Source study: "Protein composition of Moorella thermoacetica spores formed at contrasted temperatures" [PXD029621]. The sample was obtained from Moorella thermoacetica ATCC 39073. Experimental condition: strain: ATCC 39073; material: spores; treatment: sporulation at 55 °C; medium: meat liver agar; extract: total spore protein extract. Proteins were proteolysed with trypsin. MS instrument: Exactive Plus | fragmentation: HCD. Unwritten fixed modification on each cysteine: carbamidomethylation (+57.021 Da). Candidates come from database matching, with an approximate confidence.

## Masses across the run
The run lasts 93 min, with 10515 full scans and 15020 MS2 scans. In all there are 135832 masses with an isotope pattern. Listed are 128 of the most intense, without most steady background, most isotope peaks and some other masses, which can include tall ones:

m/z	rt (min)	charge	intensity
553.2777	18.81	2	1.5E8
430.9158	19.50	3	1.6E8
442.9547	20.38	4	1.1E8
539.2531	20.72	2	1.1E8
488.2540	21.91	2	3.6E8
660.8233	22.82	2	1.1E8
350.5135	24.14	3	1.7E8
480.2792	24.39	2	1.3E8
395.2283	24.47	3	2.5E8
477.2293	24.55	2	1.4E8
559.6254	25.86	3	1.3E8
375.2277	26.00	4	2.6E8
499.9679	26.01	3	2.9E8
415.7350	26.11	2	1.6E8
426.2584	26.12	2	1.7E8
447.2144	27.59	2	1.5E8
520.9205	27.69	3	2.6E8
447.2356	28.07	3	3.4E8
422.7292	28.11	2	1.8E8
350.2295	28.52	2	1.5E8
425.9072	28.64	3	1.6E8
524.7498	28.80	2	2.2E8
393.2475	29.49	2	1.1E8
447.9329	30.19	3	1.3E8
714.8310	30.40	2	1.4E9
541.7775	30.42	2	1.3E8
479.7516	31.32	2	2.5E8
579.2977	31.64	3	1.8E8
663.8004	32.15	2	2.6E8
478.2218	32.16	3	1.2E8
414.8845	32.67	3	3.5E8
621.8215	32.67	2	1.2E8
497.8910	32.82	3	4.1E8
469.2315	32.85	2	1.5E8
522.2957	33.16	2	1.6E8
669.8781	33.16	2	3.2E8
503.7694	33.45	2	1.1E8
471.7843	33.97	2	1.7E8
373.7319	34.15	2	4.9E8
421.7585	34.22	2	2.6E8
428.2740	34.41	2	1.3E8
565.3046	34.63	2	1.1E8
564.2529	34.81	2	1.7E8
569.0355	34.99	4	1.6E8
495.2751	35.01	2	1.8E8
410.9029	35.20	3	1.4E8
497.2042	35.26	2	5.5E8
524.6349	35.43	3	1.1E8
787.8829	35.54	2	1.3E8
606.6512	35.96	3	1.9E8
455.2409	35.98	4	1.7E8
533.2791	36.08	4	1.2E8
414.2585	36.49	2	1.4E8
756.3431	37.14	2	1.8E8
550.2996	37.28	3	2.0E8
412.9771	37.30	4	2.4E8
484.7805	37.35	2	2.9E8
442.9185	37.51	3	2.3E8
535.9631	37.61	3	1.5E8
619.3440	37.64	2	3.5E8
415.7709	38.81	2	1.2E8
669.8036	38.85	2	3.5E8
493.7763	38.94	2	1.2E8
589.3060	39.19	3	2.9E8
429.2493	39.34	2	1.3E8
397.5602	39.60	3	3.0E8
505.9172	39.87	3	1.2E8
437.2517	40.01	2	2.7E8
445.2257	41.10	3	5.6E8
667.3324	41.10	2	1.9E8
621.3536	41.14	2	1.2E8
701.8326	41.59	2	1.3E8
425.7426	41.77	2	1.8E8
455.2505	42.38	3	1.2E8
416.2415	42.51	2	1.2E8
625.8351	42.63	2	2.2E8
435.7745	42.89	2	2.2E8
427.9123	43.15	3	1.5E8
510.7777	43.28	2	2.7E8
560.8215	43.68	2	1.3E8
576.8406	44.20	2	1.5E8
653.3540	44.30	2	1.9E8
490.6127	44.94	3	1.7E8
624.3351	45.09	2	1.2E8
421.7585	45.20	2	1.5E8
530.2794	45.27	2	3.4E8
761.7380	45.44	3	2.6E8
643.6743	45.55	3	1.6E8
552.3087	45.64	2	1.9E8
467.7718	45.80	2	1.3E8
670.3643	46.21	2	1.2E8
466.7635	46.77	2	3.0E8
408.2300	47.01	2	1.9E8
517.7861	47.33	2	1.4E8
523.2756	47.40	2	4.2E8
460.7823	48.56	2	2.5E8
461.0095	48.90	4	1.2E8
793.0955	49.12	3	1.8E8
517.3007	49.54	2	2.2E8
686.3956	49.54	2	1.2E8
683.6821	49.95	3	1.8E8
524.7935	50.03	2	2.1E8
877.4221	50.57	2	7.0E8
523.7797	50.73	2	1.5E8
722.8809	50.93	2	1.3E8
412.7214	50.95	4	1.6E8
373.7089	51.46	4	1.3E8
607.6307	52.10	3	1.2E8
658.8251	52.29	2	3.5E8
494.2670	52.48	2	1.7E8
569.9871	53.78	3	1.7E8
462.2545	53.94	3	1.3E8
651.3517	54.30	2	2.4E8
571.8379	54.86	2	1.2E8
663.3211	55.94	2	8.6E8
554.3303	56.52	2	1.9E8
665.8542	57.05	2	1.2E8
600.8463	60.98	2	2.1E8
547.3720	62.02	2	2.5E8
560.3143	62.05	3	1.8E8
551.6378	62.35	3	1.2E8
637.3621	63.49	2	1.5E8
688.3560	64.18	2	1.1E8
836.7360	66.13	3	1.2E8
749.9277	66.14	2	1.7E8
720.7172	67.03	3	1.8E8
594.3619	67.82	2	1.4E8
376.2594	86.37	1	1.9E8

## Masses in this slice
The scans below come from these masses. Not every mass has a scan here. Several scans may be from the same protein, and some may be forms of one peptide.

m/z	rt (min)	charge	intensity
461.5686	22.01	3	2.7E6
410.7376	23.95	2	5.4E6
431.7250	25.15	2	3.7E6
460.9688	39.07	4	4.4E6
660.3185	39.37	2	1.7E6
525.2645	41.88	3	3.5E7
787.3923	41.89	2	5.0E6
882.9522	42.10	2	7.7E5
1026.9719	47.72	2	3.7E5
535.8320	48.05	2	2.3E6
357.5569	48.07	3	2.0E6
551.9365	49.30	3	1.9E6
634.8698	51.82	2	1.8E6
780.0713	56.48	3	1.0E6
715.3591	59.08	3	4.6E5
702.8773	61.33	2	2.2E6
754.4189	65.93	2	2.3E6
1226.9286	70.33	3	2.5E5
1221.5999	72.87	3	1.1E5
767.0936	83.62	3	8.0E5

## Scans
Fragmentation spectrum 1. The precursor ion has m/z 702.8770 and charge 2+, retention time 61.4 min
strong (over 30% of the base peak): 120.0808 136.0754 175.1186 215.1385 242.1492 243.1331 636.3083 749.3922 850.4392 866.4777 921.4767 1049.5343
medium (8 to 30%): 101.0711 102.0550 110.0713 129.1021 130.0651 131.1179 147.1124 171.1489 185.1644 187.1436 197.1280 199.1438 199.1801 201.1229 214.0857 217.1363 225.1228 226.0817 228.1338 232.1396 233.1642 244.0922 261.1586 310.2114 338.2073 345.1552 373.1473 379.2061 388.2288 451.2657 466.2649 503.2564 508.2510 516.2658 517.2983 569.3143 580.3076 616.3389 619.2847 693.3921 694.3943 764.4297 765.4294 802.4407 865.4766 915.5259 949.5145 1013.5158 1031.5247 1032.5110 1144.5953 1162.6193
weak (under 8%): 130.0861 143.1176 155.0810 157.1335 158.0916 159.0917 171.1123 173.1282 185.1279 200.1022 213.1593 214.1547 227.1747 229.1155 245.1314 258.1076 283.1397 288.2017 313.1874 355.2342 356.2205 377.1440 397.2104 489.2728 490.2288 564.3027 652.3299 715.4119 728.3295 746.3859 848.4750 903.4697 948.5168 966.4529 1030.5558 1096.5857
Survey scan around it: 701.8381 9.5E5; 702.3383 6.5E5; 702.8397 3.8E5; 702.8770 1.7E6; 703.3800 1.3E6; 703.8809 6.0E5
Peptide: ELIQATIQEFGR (0.99)
Explained peaks: {"y1": 175.1186, "y2": 232.1396, "y3": 379.2061, "y4": 508.2510, "y5": 636.3083, "y6": 749.3922, "y7": 850.4392, "y8": 921.4767, "y9": 1049.5343, "y10": 1162.6193, "b2": 243.1331, "b3": 356.2205, "y1-17": 158.0916, "y5-17": 619.2847, "y8-18": 903.4697, "y9-18": 1031.5247, "y9-17": 1032.5110, "y9-18^2+": 516.2658, "b2-18": 225.1228, "b3-18": 338.2073, "b4-18": 466.2649, "a1": 102.0550, "a2": 215.1385, "internal-LI-28": 199.1801, "internal-QA": 200.1022, "internal-IQ-28": 214.1547, "internal-LI": 227.1747, "internal-IQ": 242.1492, "internal-QE": 258.1076, "internal-IQA": 313.1874, "internal-LIQ": 355.2342, "imm Q": 101.0711, "imm F": 120.0808}
Likely interfering peptide: ENFM[Oxidation]TAIEYLR, 2+, precursor 701.83. Ions: b2 244.0922, y2 288.2017, y3 451.2657, y4 580.3076, y5 693.3921, y6 764.4297, y7 865.4766

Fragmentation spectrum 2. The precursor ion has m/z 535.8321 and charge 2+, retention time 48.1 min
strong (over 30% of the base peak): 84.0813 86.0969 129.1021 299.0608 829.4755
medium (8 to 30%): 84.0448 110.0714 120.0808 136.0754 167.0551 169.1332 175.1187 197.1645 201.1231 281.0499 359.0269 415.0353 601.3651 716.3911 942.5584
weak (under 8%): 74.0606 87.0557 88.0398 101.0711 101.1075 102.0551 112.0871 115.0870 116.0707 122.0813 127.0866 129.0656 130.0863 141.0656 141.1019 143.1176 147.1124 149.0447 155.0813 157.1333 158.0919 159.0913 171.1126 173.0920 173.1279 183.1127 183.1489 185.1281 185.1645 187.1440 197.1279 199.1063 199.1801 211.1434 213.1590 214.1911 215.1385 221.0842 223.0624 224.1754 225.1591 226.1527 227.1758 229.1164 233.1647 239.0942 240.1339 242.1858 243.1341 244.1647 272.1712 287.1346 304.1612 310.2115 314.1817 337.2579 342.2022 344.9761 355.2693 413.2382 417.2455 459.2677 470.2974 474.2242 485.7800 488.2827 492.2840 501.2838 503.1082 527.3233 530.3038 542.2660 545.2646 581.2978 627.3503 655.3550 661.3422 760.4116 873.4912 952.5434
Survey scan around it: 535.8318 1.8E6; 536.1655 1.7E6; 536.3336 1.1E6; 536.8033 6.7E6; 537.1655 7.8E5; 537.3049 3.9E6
Peptide: KLLDLALER (0.99)
Explained peaks: {"y1": 175.1187, "y2": 304.1612, "y3": 417.2455, "y4": 488.2827, "y5": 601.3651, "y6": 716.3911, "y7": 829.4755, "y8": 942.5584, "b2": 242.1858, "b3": 355.2693, "b4": 470.2974, "y1-17": 158.0919, "y2-17": 287.1346, "b2-18": 224.1754, "b2-17": 225.1591, "b3-18": 337.2579, "a1": 101.1075, "a2": 214.1911, "p-17^2+": 527.3233, "internal-LLD": 342.2022, "internal-LDLA": 413.2382, "imm E-18": 84.0448, "imm K-17": 84.0813, "imm L/I": 86.0969, "imm D": 88.0398, "imm E": 102.0551, "imm R-17": 112.0871}

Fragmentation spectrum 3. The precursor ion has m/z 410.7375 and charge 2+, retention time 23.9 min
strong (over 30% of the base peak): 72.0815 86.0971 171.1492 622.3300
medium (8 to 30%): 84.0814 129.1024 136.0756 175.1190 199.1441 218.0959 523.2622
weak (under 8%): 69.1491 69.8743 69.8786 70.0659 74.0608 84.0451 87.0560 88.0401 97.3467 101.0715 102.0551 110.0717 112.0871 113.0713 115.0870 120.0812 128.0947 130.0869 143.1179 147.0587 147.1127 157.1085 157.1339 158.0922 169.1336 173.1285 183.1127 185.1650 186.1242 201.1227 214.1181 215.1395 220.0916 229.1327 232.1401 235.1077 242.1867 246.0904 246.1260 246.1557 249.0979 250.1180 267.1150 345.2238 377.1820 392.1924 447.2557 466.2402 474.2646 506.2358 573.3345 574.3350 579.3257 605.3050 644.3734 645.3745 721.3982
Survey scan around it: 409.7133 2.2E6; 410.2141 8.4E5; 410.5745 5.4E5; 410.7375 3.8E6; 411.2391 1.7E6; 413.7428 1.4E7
Peptide: VVVNYAR (0.99)
Explained peaks: {"y1": 175.1190, "y2": 246.1557, "y4": 523.2622, "y5": 622.3300, "y6": 721.3982, "b2": 199.1441, "y1-18": 157.1085, "y1-17": 158.0922, "y2-17": 229.1327, "y3-17": 392.1924, "y4-17": 506.2358, "y5-17": 605.3050, "a2": 171.1492, "internal-VN-28": 186.1242, "internal-VN": 214.1181, "internal-YA": 235.1077, "internal-VNY": 377.1820, "imm V": 72.0815, "imm N": 87.0560, "imm R-17": 112.0871, "imm Y": 136.0756}

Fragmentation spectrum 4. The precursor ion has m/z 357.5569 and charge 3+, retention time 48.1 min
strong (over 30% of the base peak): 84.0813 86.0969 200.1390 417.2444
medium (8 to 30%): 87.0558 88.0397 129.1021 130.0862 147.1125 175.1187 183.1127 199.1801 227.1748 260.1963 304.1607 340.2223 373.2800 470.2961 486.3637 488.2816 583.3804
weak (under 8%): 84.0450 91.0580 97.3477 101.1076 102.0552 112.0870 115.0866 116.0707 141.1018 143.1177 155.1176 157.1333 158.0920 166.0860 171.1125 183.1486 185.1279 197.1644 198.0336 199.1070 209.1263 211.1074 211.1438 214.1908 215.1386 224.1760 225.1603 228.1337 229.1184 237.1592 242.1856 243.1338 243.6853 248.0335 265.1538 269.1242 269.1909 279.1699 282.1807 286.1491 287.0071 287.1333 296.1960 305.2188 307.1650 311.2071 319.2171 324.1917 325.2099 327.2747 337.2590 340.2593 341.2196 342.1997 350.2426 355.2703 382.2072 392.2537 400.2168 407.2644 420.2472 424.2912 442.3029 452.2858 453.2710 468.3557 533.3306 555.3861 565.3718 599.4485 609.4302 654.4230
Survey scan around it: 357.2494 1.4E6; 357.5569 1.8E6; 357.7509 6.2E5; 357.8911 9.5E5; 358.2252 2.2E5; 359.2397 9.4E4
Same neutral mass as scan 2, at another charge and at about the same time. Shared peaks include that scan's b2, b3, b4, y1, y2, y3 and y4.
Peptide: KLLDLALER (0.99)
Explained peaks: {"y1": 175.1187, "y2": 304.1607, "y3": 417.2444, "y3^2+": 209.1263, "y4": 488.2816, "b2": 242.1856, "b3": 355.2703, "b4": 470.2961, "b5": 583.3804, "b6": 654.4230, "y1-17": 158.0920, "y2-18": 286.1491, "y2-17": 287.1333, "y3-17": 400.2168, "b2-18": 224.1760, "b2-17": 225.1603, "b3-18": 337.2590, "b4-18": 452.2858, "b4-17": 453.2710, "b5-18": 565.3718, "a1": 101.1076, "a2": 214.1908, "a3": 327.2747, "a4": 442.3029, "a5": 555.3861, "internal-LLD": 342.1997, "imm E-18": 84.0450, "imm K-17": 84.0813, "imm L/I": 86.0969, "imm D": 88.0397, "imm E": 102.0552, "imm R-17": 112.0870}

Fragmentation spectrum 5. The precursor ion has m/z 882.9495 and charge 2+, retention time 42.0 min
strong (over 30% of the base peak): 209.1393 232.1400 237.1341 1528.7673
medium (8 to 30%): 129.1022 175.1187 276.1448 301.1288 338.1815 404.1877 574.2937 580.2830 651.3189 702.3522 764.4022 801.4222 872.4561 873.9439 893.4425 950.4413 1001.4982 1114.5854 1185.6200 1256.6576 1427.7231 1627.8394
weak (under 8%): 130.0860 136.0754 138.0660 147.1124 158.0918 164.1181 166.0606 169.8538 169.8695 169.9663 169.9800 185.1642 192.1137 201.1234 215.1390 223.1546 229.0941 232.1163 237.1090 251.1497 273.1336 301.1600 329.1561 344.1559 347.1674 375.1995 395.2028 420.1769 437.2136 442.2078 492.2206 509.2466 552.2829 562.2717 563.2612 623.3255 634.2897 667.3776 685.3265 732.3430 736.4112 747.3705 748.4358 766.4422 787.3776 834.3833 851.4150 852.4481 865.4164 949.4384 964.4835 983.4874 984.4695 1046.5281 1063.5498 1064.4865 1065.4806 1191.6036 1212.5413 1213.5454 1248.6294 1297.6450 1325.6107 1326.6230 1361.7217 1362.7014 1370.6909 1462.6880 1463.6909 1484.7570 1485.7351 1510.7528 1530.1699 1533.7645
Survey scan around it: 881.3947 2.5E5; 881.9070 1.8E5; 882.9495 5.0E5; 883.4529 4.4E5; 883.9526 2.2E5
Peptide: not identified
Several fragments fit a peptide of similar m/z: HVTGNAAIEAVQGIGNGR, 2+, precursor 882.46. Ions: y1 175.1187, y2 232.1400, b2 237.1341, b3 338.1815, b4 395.2028, b5 509.2466, b6 580.2830, b7 651.3189, b8 764.4022, b9 893.4425, b10 964.4835, b11 1063.5498, b12 1191.6036, b13 1248.6294, b14 1361.7217

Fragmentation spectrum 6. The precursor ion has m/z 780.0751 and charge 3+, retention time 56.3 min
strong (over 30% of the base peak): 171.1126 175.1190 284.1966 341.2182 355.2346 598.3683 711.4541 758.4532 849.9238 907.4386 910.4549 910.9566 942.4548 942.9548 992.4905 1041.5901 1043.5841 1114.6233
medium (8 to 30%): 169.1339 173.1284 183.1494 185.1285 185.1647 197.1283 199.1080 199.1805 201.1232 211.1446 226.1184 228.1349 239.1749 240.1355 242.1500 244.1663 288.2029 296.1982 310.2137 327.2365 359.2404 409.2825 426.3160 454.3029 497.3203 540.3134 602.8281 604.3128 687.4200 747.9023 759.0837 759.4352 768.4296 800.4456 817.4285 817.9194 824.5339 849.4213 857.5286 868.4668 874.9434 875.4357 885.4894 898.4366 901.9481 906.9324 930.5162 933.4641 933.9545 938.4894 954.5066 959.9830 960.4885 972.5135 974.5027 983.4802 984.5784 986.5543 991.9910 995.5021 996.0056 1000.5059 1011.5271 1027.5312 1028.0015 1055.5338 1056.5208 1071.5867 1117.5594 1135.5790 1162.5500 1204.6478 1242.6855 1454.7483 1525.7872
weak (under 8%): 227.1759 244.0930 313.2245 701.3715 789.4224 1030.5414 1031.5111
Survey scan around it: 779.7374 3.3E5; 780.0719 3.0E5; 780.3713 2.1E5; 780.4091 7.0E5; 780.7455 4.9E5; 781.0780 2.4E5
Peptide: GLLAVADGM[Oxidation]GGHQAGEVASQLALR via the M+1 peak (0.90); else GLLAVADGMGGH[Oxidation]QAGEVASQLALR via the M+1 peak (0.10)
Explained peaks (top candidate): {"y1": 175.1190, "y2": 288.2029, "y3": 359.2404, "y6": 687.4200, "y7": 758.4532, "y8": 857.5286, "y9": 986.5543, "y10": 1043.5841, "y11": 1114.6233, "y12": 1242.6855, "y17^2+": 849.4213, "y18^2+": 906.9324, "y19^2+": 942.4548, "y20^2+": 991.9910, "b2": 171.1126, "b3": 284.1966, "b4": 355.2346, "b5": 454.3029, "y17-64^2+": 817.4285, "y18-64^2+": 874.9434, "y19-64^2+": 910.4549, "y20-17^2+": 983.4802, "a4": 327.2365, "internal-AVA": 242.1500, "internal-ADG": 244.0930, "y17^2+ 13C": 849.9238, "y18^2+ 13C": 907.4386, "y19-64^2+ 13C": 910.9566, "y19^2+ 13C": 942.9548, "y20^2+ 13C": 992.4905}

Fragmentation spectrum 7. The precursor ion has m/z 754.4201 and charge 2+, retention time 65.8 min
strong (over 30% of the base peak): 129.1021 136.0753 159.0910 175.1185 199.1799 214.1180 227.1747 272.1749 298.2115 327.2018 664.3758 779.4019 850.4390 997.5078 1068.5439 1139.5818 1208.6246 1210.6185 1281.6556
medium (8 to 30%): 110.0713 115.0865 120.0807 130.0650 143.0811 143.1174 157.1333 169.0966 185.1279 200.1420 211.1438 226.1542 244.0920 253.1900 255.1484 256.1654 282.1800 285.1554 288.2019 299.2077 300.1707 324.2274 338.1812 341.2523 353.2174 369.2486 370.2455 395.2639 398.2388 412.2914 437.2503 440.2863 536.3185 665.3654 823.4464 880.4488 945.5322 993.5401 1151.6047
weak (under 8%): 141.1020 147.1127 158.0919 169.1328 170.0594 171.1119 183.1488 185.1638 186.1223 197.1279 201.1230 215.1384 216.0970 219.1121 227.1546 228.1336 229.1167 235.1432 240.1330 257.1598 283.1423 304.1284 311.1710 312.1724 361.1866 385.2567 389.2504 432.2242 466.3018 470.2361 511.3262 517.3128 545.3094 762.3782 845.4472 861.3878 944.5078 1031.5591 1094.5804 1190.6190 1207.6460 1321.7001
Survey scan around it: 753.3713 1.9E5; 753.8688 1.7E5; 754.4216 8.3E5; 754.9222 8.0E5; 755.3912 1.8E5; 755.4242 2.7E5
Peptide: LLAAAAFANEVVYR (0.99)
Explained peaks: {"y1": 175.1185, "y2": 338.1812, "y3": 437.2503, "y4": 536.3185, "y5": 665.3654, "y6": 779.4019, "y7": 850.4390, "y8": 997.5078, "y9": 1068.5439, "y10": 1139.5818, "y11": 1210.6185, "y12": 1281.6556, "b2": 227.1747, "b3": 298.2115, "b4": 369.2486, "b5": 440.2863, "b6": 511.3262, "y1-17": 158.0919, "y6-17": 762.3782, "a2": 199.1799, "a4": 341.2523, "a5": 412.2914, "internal-AA-28": 115.0865, "internal-AA": 143.0811, "internal-LA-28": 157.1333, "internal-LA": 185.1279, "internal-EV-28": 201.1230, "internal-AAA": 214.1180, "internal-NE-28": 216.0970, "internal-AF": 219.1121, "internal-EV": 229.1167, "internal-NE": 244.0920, "internal-LAA": 256.1654, "internal-AAAA": 285.1554, "internal-LAAA": 327.2018, "internal-AAAF": 361.1866, "imm F": 120.0807, "imm Y": 136.0753}

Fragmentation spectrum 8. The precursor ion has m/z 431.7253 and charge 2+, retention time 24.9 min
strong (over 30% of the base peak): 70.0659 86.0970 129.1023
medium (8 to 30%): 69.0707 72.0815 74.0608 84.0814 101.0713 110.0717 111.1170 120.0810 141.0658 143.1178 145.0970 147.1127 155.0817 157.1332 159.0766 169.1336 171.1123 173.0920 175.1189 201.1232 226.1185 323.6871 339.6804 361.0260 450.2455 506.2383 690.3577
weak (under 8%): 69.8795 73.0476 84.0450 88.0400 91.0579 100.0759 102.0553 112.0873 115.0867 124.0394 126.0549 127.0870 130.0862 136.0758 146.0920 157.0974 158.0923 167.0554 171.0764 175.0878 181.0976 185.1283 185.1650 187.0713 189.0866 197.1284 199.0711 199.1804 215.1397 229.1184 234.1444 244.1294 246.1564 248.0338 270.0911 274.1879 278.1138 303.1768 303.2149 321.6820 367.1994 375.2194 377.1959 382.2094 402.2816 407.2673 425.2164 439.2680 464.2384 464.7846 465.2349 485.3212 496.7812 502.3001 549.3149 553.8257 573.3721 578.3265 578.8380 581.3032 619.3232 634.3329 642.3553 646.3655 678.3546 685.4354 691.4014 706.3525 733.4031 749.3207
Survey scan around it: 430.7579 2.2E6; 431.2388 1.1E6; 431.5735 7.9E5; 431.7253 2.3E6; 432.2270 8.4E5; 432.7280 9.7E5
Peptide: ATAIEMAR (0.90)
Explained peaks: {"y1": 175.1189, "y2": 246.1564, "y3": 377.1959, "y4": 506.2383, "y5": 619.3232, "y6": 690.3577, "b2": 173.0920, "b3": 244.1294, "y1-17": 158.0923, "b2-18": 155.0817, "b3-18": 226.1185, "a2": 145.0970, "imm T": 74.0608, "imm E-18": 84.0450, "imm L/I": 86.0970, "imm E": 102.0553, "imm R-17": 112.0873}

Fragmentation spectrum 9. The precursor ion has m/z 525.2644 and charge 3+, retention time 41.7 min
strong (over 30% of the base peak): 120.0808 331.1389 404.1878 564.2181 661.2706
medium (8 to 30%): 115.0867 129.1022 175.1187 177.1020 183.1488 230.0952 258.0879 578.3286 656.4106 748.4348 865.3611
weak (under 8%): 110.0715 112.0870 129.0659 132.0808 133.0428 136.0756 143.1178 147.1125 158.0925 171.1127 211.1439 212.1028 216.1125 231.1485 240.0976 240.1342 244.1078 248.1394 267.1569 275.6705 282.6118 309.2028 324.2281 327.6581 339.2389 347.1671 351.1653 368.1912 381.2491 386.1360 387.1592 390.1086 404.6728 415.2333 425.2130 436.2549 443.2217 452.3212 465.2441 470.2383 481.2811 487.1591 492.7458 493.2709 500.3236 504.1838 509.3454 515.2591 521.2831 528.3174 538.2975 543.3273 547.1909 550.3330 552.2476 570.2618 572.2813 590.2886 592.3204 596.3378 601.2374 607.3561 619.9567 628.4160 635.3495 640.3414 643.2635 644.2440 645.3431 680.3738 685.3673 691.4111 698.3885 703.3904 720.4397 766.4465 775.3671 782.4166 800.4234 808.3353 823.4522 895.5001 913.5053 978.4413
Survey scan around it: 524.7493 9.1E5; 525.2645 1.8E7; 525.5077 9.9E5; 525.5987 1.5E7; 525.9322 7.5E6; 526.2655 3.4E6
Peptide: EQKPIIGFPCGGDR (0.99)
Explained peaks: {"y1": 175.1187, "y3": 347.1671, "y4": 404.1878, "y5": 564.2181, "y5^2+": 282.6118, "y6": 661.2706, "y6^2+": 331.1389, "y7": 808.3353, "y7^2+": 404.6728, "y8": 865.3611, "y9": 978.4413, "b5": 596.3378, "b7": 766.4465, "b8": 913.5053, "y1-17": 158.0925, "y4-17": 387.1592, "y5-17": 547.1909, "y6-18": 643.2635, "y6-17": 644.2440, "b2-18": 240.0976, "b3-18": 368.1912, "b4-18": 465.2441, "b5-18": 578.3286, "b6-18": 691.4111, "b7-18": 748.4348, "b8-18": 895.5001, "internal-IG-28": 143.1178, "internal-IG": 171.1127, "internal-PI-28": 183.1488, "internal-PI": 211.1439, "internal-PC-28": 230.0952, "internal-PC": 258.0879, "internal-PII": 324.2281, "internal-KPI": 339.2389, "internal-PIIG": 381.2491, "internal-CGGD": 390.1086, "internal-IGFP": 415.2333, "internal-KPII": 452.3212, "internal-PCGGD": 487.1591, "internal-PIIGF": 528.3174, "imm R-17": 112.0870, "imm F": 120.0808, "imm C(cam)": 133.0428}

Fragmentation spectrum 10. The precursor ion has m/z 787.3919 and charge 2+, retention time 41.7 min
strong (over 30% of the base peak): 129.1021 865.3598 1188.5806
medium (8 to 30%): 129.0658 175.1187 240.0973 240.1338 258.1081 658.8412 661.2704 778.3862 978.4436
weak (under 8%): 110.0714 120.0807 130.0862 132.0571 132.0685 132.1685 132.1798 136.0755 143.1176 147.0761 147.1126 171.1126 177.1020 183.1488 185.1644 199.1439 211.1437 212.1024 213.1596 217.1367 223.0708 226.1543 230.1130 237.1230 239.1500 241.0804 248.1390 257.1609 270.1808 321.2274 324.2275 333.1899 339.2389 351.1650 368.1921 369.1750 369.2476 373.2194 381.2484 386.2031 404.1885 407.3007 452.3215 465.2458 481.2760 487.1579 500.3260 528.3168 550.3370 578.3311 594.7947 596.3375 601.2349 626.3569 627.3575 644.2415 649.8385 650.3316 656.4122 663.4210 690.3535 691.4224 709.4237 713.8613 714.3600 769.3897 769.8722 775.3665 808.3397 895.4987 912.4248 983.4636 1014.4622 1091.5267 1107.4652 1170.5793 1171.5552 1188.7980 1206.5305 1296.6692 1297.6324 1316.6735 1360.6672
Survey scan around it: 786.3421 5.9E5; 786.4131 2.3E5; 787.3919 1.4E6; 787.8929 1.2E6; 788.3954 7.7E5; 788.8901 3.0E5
Same neutral mass as scan 9, at another charge and at about the same time. Recurring here: that scan's b5, y1, y4, y6, y7, y8 and y9.
Peptide: EQKPIIGFPCGGDR (0.99)
Explained peaks: {"y1": 175.1187, "y4": 404.1885, "y6": 661.2704, "y7": 808.3397, "y8": 865.3598, "y9": 978.4436, "y10": 1091.5267, "y11": 1188.5806, "y11^2+": 594.7947, "y12": 1316.6735, "y12^2+": 658.8412, "b2": 258.1081, "b3": 386.2031, "b5": 596.3375, "b6": 709.4237, "y6-17": 644.2415, "y11-17": 1171.5552, "y12-18^2+": 649.8385, "y12-17^2+": 650.3316, "y13-18^2+": 713.8613, "y13-17^2+": 714.3600, "b2-18": 240.0973, "b2-17": 241.0804, "b3-18": 368.1921, "b3-17": 369.1750, "b4-18": 465.2458, "b5-18": 578.3311, "b8-18": 895.4987, "a2": 230.1130, "p-18^2+": 778.3862, "internal-IG-28": 143.1176, "internal-IG": 171.1126, "internal-PI-28": 183.1488, "internal-PI": 211.1437, "internal-KP": 226.1543, "internal-QK": 257.1609, "internal-PII": 324.2275, "internal-KPI": 339.2389, "internal-PIIG": 381.2484, "internal-KPII": 452.3215, "internal-PCGGD": 487.1579, "internal-PIIGF": 528.3168, "imm F": 120.0807}

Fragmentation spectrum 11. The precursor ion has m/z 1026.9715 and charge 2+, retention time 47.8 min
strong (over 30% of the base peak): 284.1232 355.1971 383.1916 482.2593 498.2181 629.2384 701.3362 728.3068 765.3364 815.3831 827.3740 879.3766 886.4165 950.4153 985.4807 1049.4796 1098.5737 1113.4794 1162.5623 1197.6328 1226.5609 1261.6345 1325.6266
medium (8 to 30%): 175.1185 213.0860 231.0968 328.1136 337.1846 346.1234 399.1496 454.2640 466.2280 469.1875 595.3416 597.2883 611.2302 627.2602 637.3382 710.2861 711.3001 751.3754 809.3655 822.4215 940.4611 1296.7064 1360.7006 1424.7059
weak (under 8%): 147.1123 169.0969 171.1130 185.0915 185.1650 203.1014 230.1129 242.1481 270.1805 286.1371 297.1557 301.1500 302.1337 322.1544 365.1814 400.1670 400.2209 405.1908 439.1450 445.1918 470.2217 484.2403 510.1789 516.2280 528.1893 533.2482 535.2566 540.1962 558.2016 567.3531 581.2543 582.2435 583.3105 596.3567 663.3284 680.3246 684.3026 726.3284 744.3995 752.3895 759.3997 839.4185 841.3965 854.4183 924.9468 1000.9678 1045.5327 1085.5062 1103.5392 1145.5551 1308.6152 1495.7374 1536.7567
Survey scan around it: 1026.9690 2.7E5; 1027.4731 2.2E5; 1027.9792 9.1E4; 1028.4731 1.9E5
Peptide: TEDPDAVVIYANPAQM[Oxidation]M[Oxidation]R (0.99)
Explained peaks: {"y1": 175.1185, "y2": 322.1544, "y3": 469.1875, "y6": 765.3364, "y7": 879.3766, "y8": 950.4153, "y9": 1113.4794, "y10": 1226.5609, "y11": 1325.6266, "y12": 1424.7059, "y13": 1495.7374, "y15^2+": 854.4183, "b2": 231.0968, "b3": 346.1234, "b5": 558.2016, "b6": 629.2384, "b7": 728.3068, "b8": 827.3740, "b9": 940.4611, "y3-64": 405.1908, "y4-64": 533.2482, "y6-64": 701.3362, "y7-64": 815.3831, "y8-64": 886.4165, "y9-64": 1049.4796, "y10-64": 1162.5623, "y11-64": 1261.6345, "y11-17": 1308.6152, "y12-64": 1360.7006, "b2-18": 213.0860, "b3-18": 328.1136, "b5-18": 540.1962, "b6-18": 611.2302, "b8-18": 809.3655, "b10-18": 1085.5062, "a2": 203.1014, "internal-PA": 169.0969, "internal-AV": 171.1130, "internal-AVV": 270.1805, "internal-PDA": 284.1232, "internal-DAV": 286.1371, "internal-PAQ": 297.1557, "internal-PDAV": 383.1916, "internal-DPDA": 399.1496, "internal-PDAVV": 482.2593, "internal-PDAVVI": 595.3416}

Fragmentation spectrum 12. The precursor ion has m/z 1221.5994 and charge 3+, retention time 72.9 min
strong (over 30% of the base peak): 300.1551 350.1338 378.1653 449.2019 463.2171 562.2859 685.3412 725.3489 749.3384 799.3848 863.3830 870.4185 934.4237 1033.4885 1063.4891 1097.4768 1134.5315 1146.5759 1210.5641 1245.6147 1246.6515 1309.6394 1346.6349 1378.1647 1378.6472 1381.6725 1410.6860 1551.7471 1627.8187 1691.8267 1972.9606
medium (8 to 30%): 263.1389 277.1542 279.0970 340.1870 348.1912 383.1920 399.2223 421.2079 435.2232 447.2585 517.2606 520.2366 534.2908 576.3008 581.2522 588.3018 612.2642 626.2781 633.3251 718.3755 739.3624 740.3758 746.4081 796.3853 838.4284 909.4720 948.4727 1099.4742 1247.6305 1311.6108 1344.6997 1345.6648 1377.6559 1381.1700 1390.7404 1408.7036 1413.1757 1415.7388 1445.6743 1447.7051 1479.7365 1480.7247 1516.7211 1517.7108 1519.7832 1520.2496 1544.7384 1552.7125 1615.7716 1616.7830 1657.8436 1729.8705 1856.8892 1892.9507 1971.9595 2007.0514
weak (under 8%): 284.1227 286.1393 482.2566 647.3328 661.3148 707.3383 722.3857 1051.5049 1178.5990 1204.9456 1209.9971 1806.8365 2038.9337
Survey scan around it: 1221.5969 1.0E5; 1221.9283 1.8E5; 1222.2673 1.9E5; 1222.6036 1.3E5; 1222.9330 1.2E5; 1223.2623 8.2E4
Peptide: VYDAIYIAPLESYKTEDPDAVVIYANPAQMM[Oxidation]R (0.50); else VYDAIYIAPLESYKTEDPDAVVIYANPAQM[Oxidation]MR (0.45)
Explained peaks (top candidate): {"y4": 581.2522, "y6": 749.3384, "y7": 863.3830, "y8": 934.4237, "y9": 1097.4768, "y10": 1210.5641, "y11": 1309.6394, "y12": 1408.7036, "y13": 1479.7365, "y13^2+": 740.3758, "y15": 1691.8267, "y16": 1806.8365, "y24^2+": 1377.6559, "y25^2+": 1413.1757, "b2": 263.1389, "b3": 378.1653, "b4": 449.2019, "b5": 562.2859, "b6": 725.3489, "b7": 838.4284, "b8": 909.4720, "b17": 1971.9595, "y6-64": 685.3412, "y7-64": 799.3848, "y8-64": 870.4185, "y9-64": 1033.4885, "y10-64": 1146.5759, "y12-64": 1344.6997, "y13-64": 1415.7388, "y15-64": 1627.8187, "y24-64^2+": 1345.6648, "y25-64^2+": 1381.1700, "b6-18": 707.3383, "b13-18": 1480.7247, "a4": 421.2079, "a5": 534.2908, "internal-PDA": 284.1227, "internal-DAV": 286.1393, "internal-DAI": 300.1551, "internal-PLE": 340.1870, "internal-AIY": 348.1912, "internal-YDA": 350.1338, "internal-PDAV": 383.1920, "internal-VIYA": 447.2585, "internal-YDAI": 463.2171, "internal-PDAVV": 482.2566, "internal-PLESYK": 718.3755, "y24^2+ 13C": 1378.1647, "y25-64^2+ 13C": 1381.6725}

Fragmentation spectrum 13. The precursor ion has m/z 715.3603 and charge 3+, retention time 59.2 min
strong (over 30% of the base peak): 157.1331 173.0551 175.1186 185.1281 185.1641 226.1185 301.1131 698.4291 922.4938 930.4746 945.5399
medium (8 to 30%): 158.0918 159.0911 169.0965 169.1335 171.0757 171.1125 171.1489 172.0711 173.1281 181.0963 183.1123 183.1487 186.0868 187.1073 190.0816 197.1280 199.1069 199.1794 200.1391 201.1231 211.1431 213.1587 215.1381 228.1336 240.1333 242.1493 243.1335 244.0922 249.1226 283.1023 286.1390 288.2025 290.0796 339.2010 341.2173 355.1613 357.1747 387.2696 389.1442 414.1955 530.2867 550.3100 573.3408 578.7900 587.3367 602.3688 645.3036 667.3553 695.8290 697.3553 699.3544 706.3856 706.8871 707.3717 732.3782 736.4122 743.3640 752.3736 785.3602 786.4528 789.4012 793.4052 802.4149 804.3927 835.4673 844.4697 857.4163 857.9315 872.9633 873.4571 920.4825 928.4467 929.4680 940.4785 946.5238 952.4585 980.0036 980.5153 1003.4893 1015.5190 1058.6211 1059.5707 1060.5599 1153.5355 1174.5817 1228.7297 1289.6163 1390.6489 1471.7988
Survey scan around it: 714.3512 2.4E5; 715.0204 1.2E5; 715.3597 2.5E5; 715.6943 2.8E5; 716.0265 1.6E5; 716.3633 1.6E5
Peptide: DGQLQVLTDDHSYVGELVR (0.99)
Explained peaks: {"y1": 175.1186, "y3": 387.2696, "y5": 573.3408, "y7": 835.4673, "y8": 922.4938, "y9": 1059.5707, "y9^2+": 530.2867, "y10": 1174.5817, "y11": 1289.6163, "y11^2+": 645.3036, "y12": 1390.6489, "y12^2+": 695.8290, "y13^2+": 752.3736, "b2": 173.0551, "b3": 301.1131, "b4": 414.1955, "y1-17": 158.0918, "y10-18^2+": 578.7900, "y13-18^2+": 743.3640, "y14-17^2+": 793.4052, "y15-17^2+": 857.4163, "b3-18": 283.1023, "b7-18": 736.4122, "b9-18": 952.4585, "internal-VGE": 286.1390, "internal-LQV": 341.2173}

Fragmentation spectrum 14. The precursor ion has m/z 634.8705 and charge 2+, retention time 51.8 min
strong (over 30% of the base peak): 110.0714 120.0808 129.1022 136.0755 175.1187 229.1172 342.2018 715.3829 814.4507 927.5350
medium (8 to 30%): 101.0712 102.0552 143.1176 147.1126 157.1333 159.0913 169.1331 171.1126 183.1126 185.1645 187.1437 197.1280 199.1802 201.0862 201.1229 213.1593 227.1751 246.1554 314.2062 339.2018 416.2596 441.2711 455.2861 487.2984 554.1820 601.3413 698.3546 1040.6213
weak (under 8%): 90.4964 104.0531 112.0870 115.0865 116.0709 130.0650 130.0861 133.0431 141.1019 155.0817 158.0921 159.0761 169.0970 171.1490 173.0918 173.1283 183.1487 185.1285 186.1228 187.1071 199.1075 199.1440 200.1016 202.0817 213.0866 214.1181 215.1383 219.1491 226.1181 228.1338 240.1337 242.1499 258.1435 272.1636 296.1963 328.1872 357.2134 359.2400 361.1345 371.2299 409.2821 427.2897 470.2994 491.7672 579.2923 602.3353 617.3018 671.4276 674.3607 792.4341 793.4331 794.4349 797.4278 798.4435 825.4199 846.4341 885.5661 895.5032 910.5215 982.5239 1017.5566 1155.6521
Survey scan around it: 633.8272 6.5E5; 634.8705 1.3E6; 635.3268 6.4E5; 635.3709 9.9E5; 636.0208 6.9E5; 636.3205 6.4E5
Peptide: LDILVNNAGIAR (0.99)
Explained peaks: {"y1": 175.1187, "y2": 246.1554, "y3": 359.2400, "y4": 416.2596, "y5": 487.2984, "y6": 601.3413, "y7": 715.3829, "y8": 814.4507, "y9": 927.5350, "y10": 1040.6213, "y11": 1155.6521, "b2": 229.1172, "b3": 342.2018, "b4": 455.2861, "y1-17": 158.0921, "y7-17": 698.3546, "y8-17": 797.4278, "a2": 201.1229, "a3": 314.2062, "a4": 427.2897, "internal-GI-28": 143.1176, "internal-IA-28": 157.1333, "internal-GI": 171.1126, "internal-IA": 185.1285, "internal-LV-28": 185.1645, "internal-VN-28": 186.1228, "internal-IL-28": 199.1802, "internal-LV": 213.1593, "internal-VN": 214.1181, "internal-IL": 227.1751, "internal-AGI": 242.1499, "internal-DILV": 441.2711, "imm R-17": 112.0870}

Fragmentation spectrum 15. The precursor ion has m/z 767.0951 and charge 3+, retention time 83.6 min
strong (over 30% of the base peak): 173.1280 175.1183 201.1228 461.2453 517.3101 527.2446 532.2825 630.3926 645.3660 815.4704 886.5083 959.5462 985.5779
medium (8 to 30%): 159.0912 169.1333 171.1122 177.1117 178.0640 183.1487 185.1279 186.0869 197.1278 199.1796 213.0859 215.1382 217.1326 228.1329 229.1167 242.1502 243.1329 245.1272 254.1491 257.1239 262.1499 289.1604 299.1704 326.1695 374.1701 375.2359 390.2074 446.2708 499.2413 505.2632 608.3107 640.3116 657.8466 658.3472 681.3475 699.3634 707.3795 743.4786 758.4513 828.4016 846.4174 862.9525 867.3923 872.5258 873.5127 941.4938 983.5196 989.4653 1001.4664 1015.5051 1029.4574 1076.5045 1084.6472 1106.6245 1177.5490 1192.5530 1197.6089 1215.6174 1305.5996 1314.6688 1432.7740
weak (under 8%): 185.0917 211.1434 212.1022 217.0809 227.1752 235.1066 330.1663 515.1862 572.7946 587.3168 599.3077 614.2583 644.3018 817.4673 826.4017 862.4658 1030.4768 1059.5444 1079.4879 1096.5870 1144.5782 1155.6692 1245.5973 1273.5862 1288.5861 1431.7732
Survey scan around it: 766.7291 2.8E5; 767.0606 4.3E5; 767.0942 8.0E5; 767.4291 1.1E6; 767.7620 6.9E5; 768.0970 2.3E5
Peptide: SIGTASSLEIGQAVVAGLLAATNR (0.99)
Explained peaks: {"y1": 175.1183, "y2": 289.1604, "y3": 390.2074, "y4": 461.2453, "y5": 532.2825, "y6": 645.3660, "y7": 758.4513, "y8": 815.4704, "y9": 886.5083, "y10": 985.5779, "y11": 1084.6472, "y23^2+": 1106.6245, "b2": 201.1228, "b9": 846.4174, "b12": 1144.5782, "b13": 1215.6174, "b8-18": 699.3634, "b9-18": 828.4016, "b10-18": 941.4938, "b13-18": 1197.6089, "a2": 173.1280, "internal-VAG": 228.1329, "internal-AGL": 242.1502, "internal-GQA": 257.1239, "internal-IGQ": 299.1704, "internal-SLE": 330.1663}

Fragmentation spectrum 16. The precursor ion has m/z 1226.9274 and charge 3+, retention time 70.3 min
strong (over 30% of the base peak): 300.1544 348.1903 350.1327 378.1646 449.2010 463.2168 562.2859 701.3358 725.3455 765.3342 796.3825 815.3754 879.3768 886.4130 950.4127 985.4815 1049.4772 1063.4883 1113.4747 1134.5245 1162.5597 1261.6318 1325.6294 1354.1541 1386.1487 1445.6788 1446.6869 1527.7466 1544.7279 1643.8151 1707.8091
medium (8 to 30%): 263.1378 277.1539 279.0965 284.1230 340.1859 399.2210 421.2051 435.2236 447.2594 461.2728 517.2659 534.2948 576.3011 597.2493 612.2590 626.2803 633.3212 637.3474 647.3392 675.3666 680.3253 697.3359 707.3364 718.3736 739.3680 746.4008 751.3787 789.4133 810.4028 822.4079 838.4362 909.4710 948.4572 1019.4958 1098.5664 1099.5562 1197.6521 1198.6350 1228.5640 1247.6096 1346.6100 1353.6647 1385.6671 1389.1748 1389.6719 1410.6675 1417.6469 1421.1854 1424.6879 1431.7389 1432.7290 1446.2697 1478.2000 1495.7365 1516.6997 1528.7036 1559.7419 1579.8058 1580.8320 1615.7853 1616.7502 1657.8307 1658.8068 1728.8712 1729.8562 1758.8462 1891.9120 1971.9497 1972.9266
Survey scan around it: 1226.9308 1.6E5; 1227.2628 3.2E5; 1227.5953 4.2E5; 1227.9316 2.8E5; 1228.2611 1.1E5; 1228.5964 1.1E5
Against scan 11, the neutral mass is about 1625.83 Da heavier. Shared peaks include scan 11's y6, y7, y8, y9, y11, y12 and y13. Moved by the same mass: that scan's b3 to 1971.9497 (b17 here).
Peptide: VYDAIYIAPLESYKTEDPDAVVIYANPAQM[Oxidation]M[Oxidation]R (0.99)
Explained peaks: {"y4": 597.2493, "y6": 765.3342, "y7": 879.3768, "y8": 950.4127, "y9": 1113.4747, "y11": 1325.6294, "y12": 1424.6879, "y13": 1495.7365, "y15": 1707.8091, "y24^2+": 1385.6671, "y25^2+": 1421.1854, "y28^2+": 1615.7853, "b2": 263.1378, "b3": 378.1646, "b4": 449.2010, "b5": 562.2859, "b6": 725.3455, "b7": 838.4362, "b8": 909.4710, "b17": 1971.9497, "y6-64": 701.3358, "y7-64": 815.3754, "y8-64": 886.4130, "y9-64": 1049.4772, "y10-64": 1162.5597, "y11-64": 1261.6318, "y13-64": 1431.7389, "y15-64": 1643.8151, "y16-64": 1758.8462, "y25-64^2+": 1389.1748, "b6-18": 707.3364, "a4": 421.2051, "internal-PDA": 284.1230, "internal-DAI": 300.1544, "internal-PLE": 340.1859, "internal-AIY": 348.1903, "internal-YDA": 350.1327, "internal-VIYA": 447.2594, "internal-AIYI": 461.2728, "internal-YDAI": 463.2168, "internal-PLESYK": 718.3736, "y25-64^2+ 13C": 1389.6719}

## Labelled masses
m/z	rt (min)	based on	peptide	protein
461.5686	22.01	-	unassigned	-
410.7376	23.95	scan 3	VVVNYAR	3-oxoacyl-[acyl-carrier-protein] reductase (Q2RJX5)
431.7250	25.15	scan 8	ATAIEMAR	3-oxoacyl-[acyl-carrier-protein] reductase (Q2RJX5)
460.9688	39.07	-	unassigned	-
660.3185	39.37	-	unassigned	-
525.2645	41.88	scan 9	EQKPIIGFPCGGDR	ArCR (Q2RHC3)
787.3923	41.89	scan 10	EQKPIIGFPCGGDR	ArCR (Q2RHC3)
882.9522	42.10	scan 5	unassigned	-
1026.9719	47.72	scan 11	TEDPDAVVIYANPAQM[Oxidation]M[Oxidation]R	ArCR (Q2RHC3)
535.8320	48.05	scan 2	KLLDLALER	Protein serine/threonine phosphatase (Q2RK13)
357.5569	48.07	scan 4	KLLDLALER	Protein serine/threonine phosphatase (Q2RK13)
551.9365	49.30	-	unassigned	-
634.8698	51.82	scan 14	LDILVNNAGIAR	3-oxoacyl-[acyl-carrier-protein] reductase (Q2RJX5)
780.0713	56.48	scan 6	GLLAVADGM[Oxidation]GGHQAGEVASQLALR via the M+1 peak (site uncertain)	Protein serine/threonine phosphatase (Q2RK13)
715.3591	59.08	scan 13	DGQLQVLTDDHSYVGELVR	Protein serine/threonine phosphatase (Q2RK13)
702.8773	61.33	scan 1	ELIQATIQEFGR	3-oxoacyl-[acyl-carrier-protein] reductase (Q2RJX5)
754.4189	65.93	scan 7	LLAAAAFANEVVYR	Protein serine/threonine phosphatase (Q2RK13)
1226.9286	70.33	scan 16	VYDAIYIAPLESYKTEDPDAVVIYANPAQM[Oxidation]M[Oxidation]R	ArCR (Q2RHC3)
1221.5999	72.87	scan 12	VYDAIYIAPLESYKTEDPDAVVIYANPAQMM[Oxidation]R (site uncertain)	ArCR (Q2RHC3)
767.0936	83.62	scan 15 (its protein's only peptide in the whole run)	SIGTASSLEIGQAVVAGLLAATNR	UPF0340 protein Moth_2391 (Q2RFW6) (rests on one peptide)

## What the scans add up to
- Scans 1, 3, 8 and 14: 4 peptides of 3-oxoacyl-[acyl-carrier-protein] reductase (Moth_0948, Q2RJX5). These scans cover residues 20-27, 32-38 and 72-95 of its 249 residues.
- Scans 2, 4, 6, 7 and 13: 4 peptides of Protein serine/threonine phosphatase (Moth_0909, Q2RK13). These scans cover residues 27-50, 68-81, 121-139 and 214-222 of its 236 residues.
- Scans 9, 10, 11, 12 and 16: 3 peptides of ArCR (Moth_1866, Q2RHC3). These scans cover residues 118-149 and 182-195 of its 258 residues.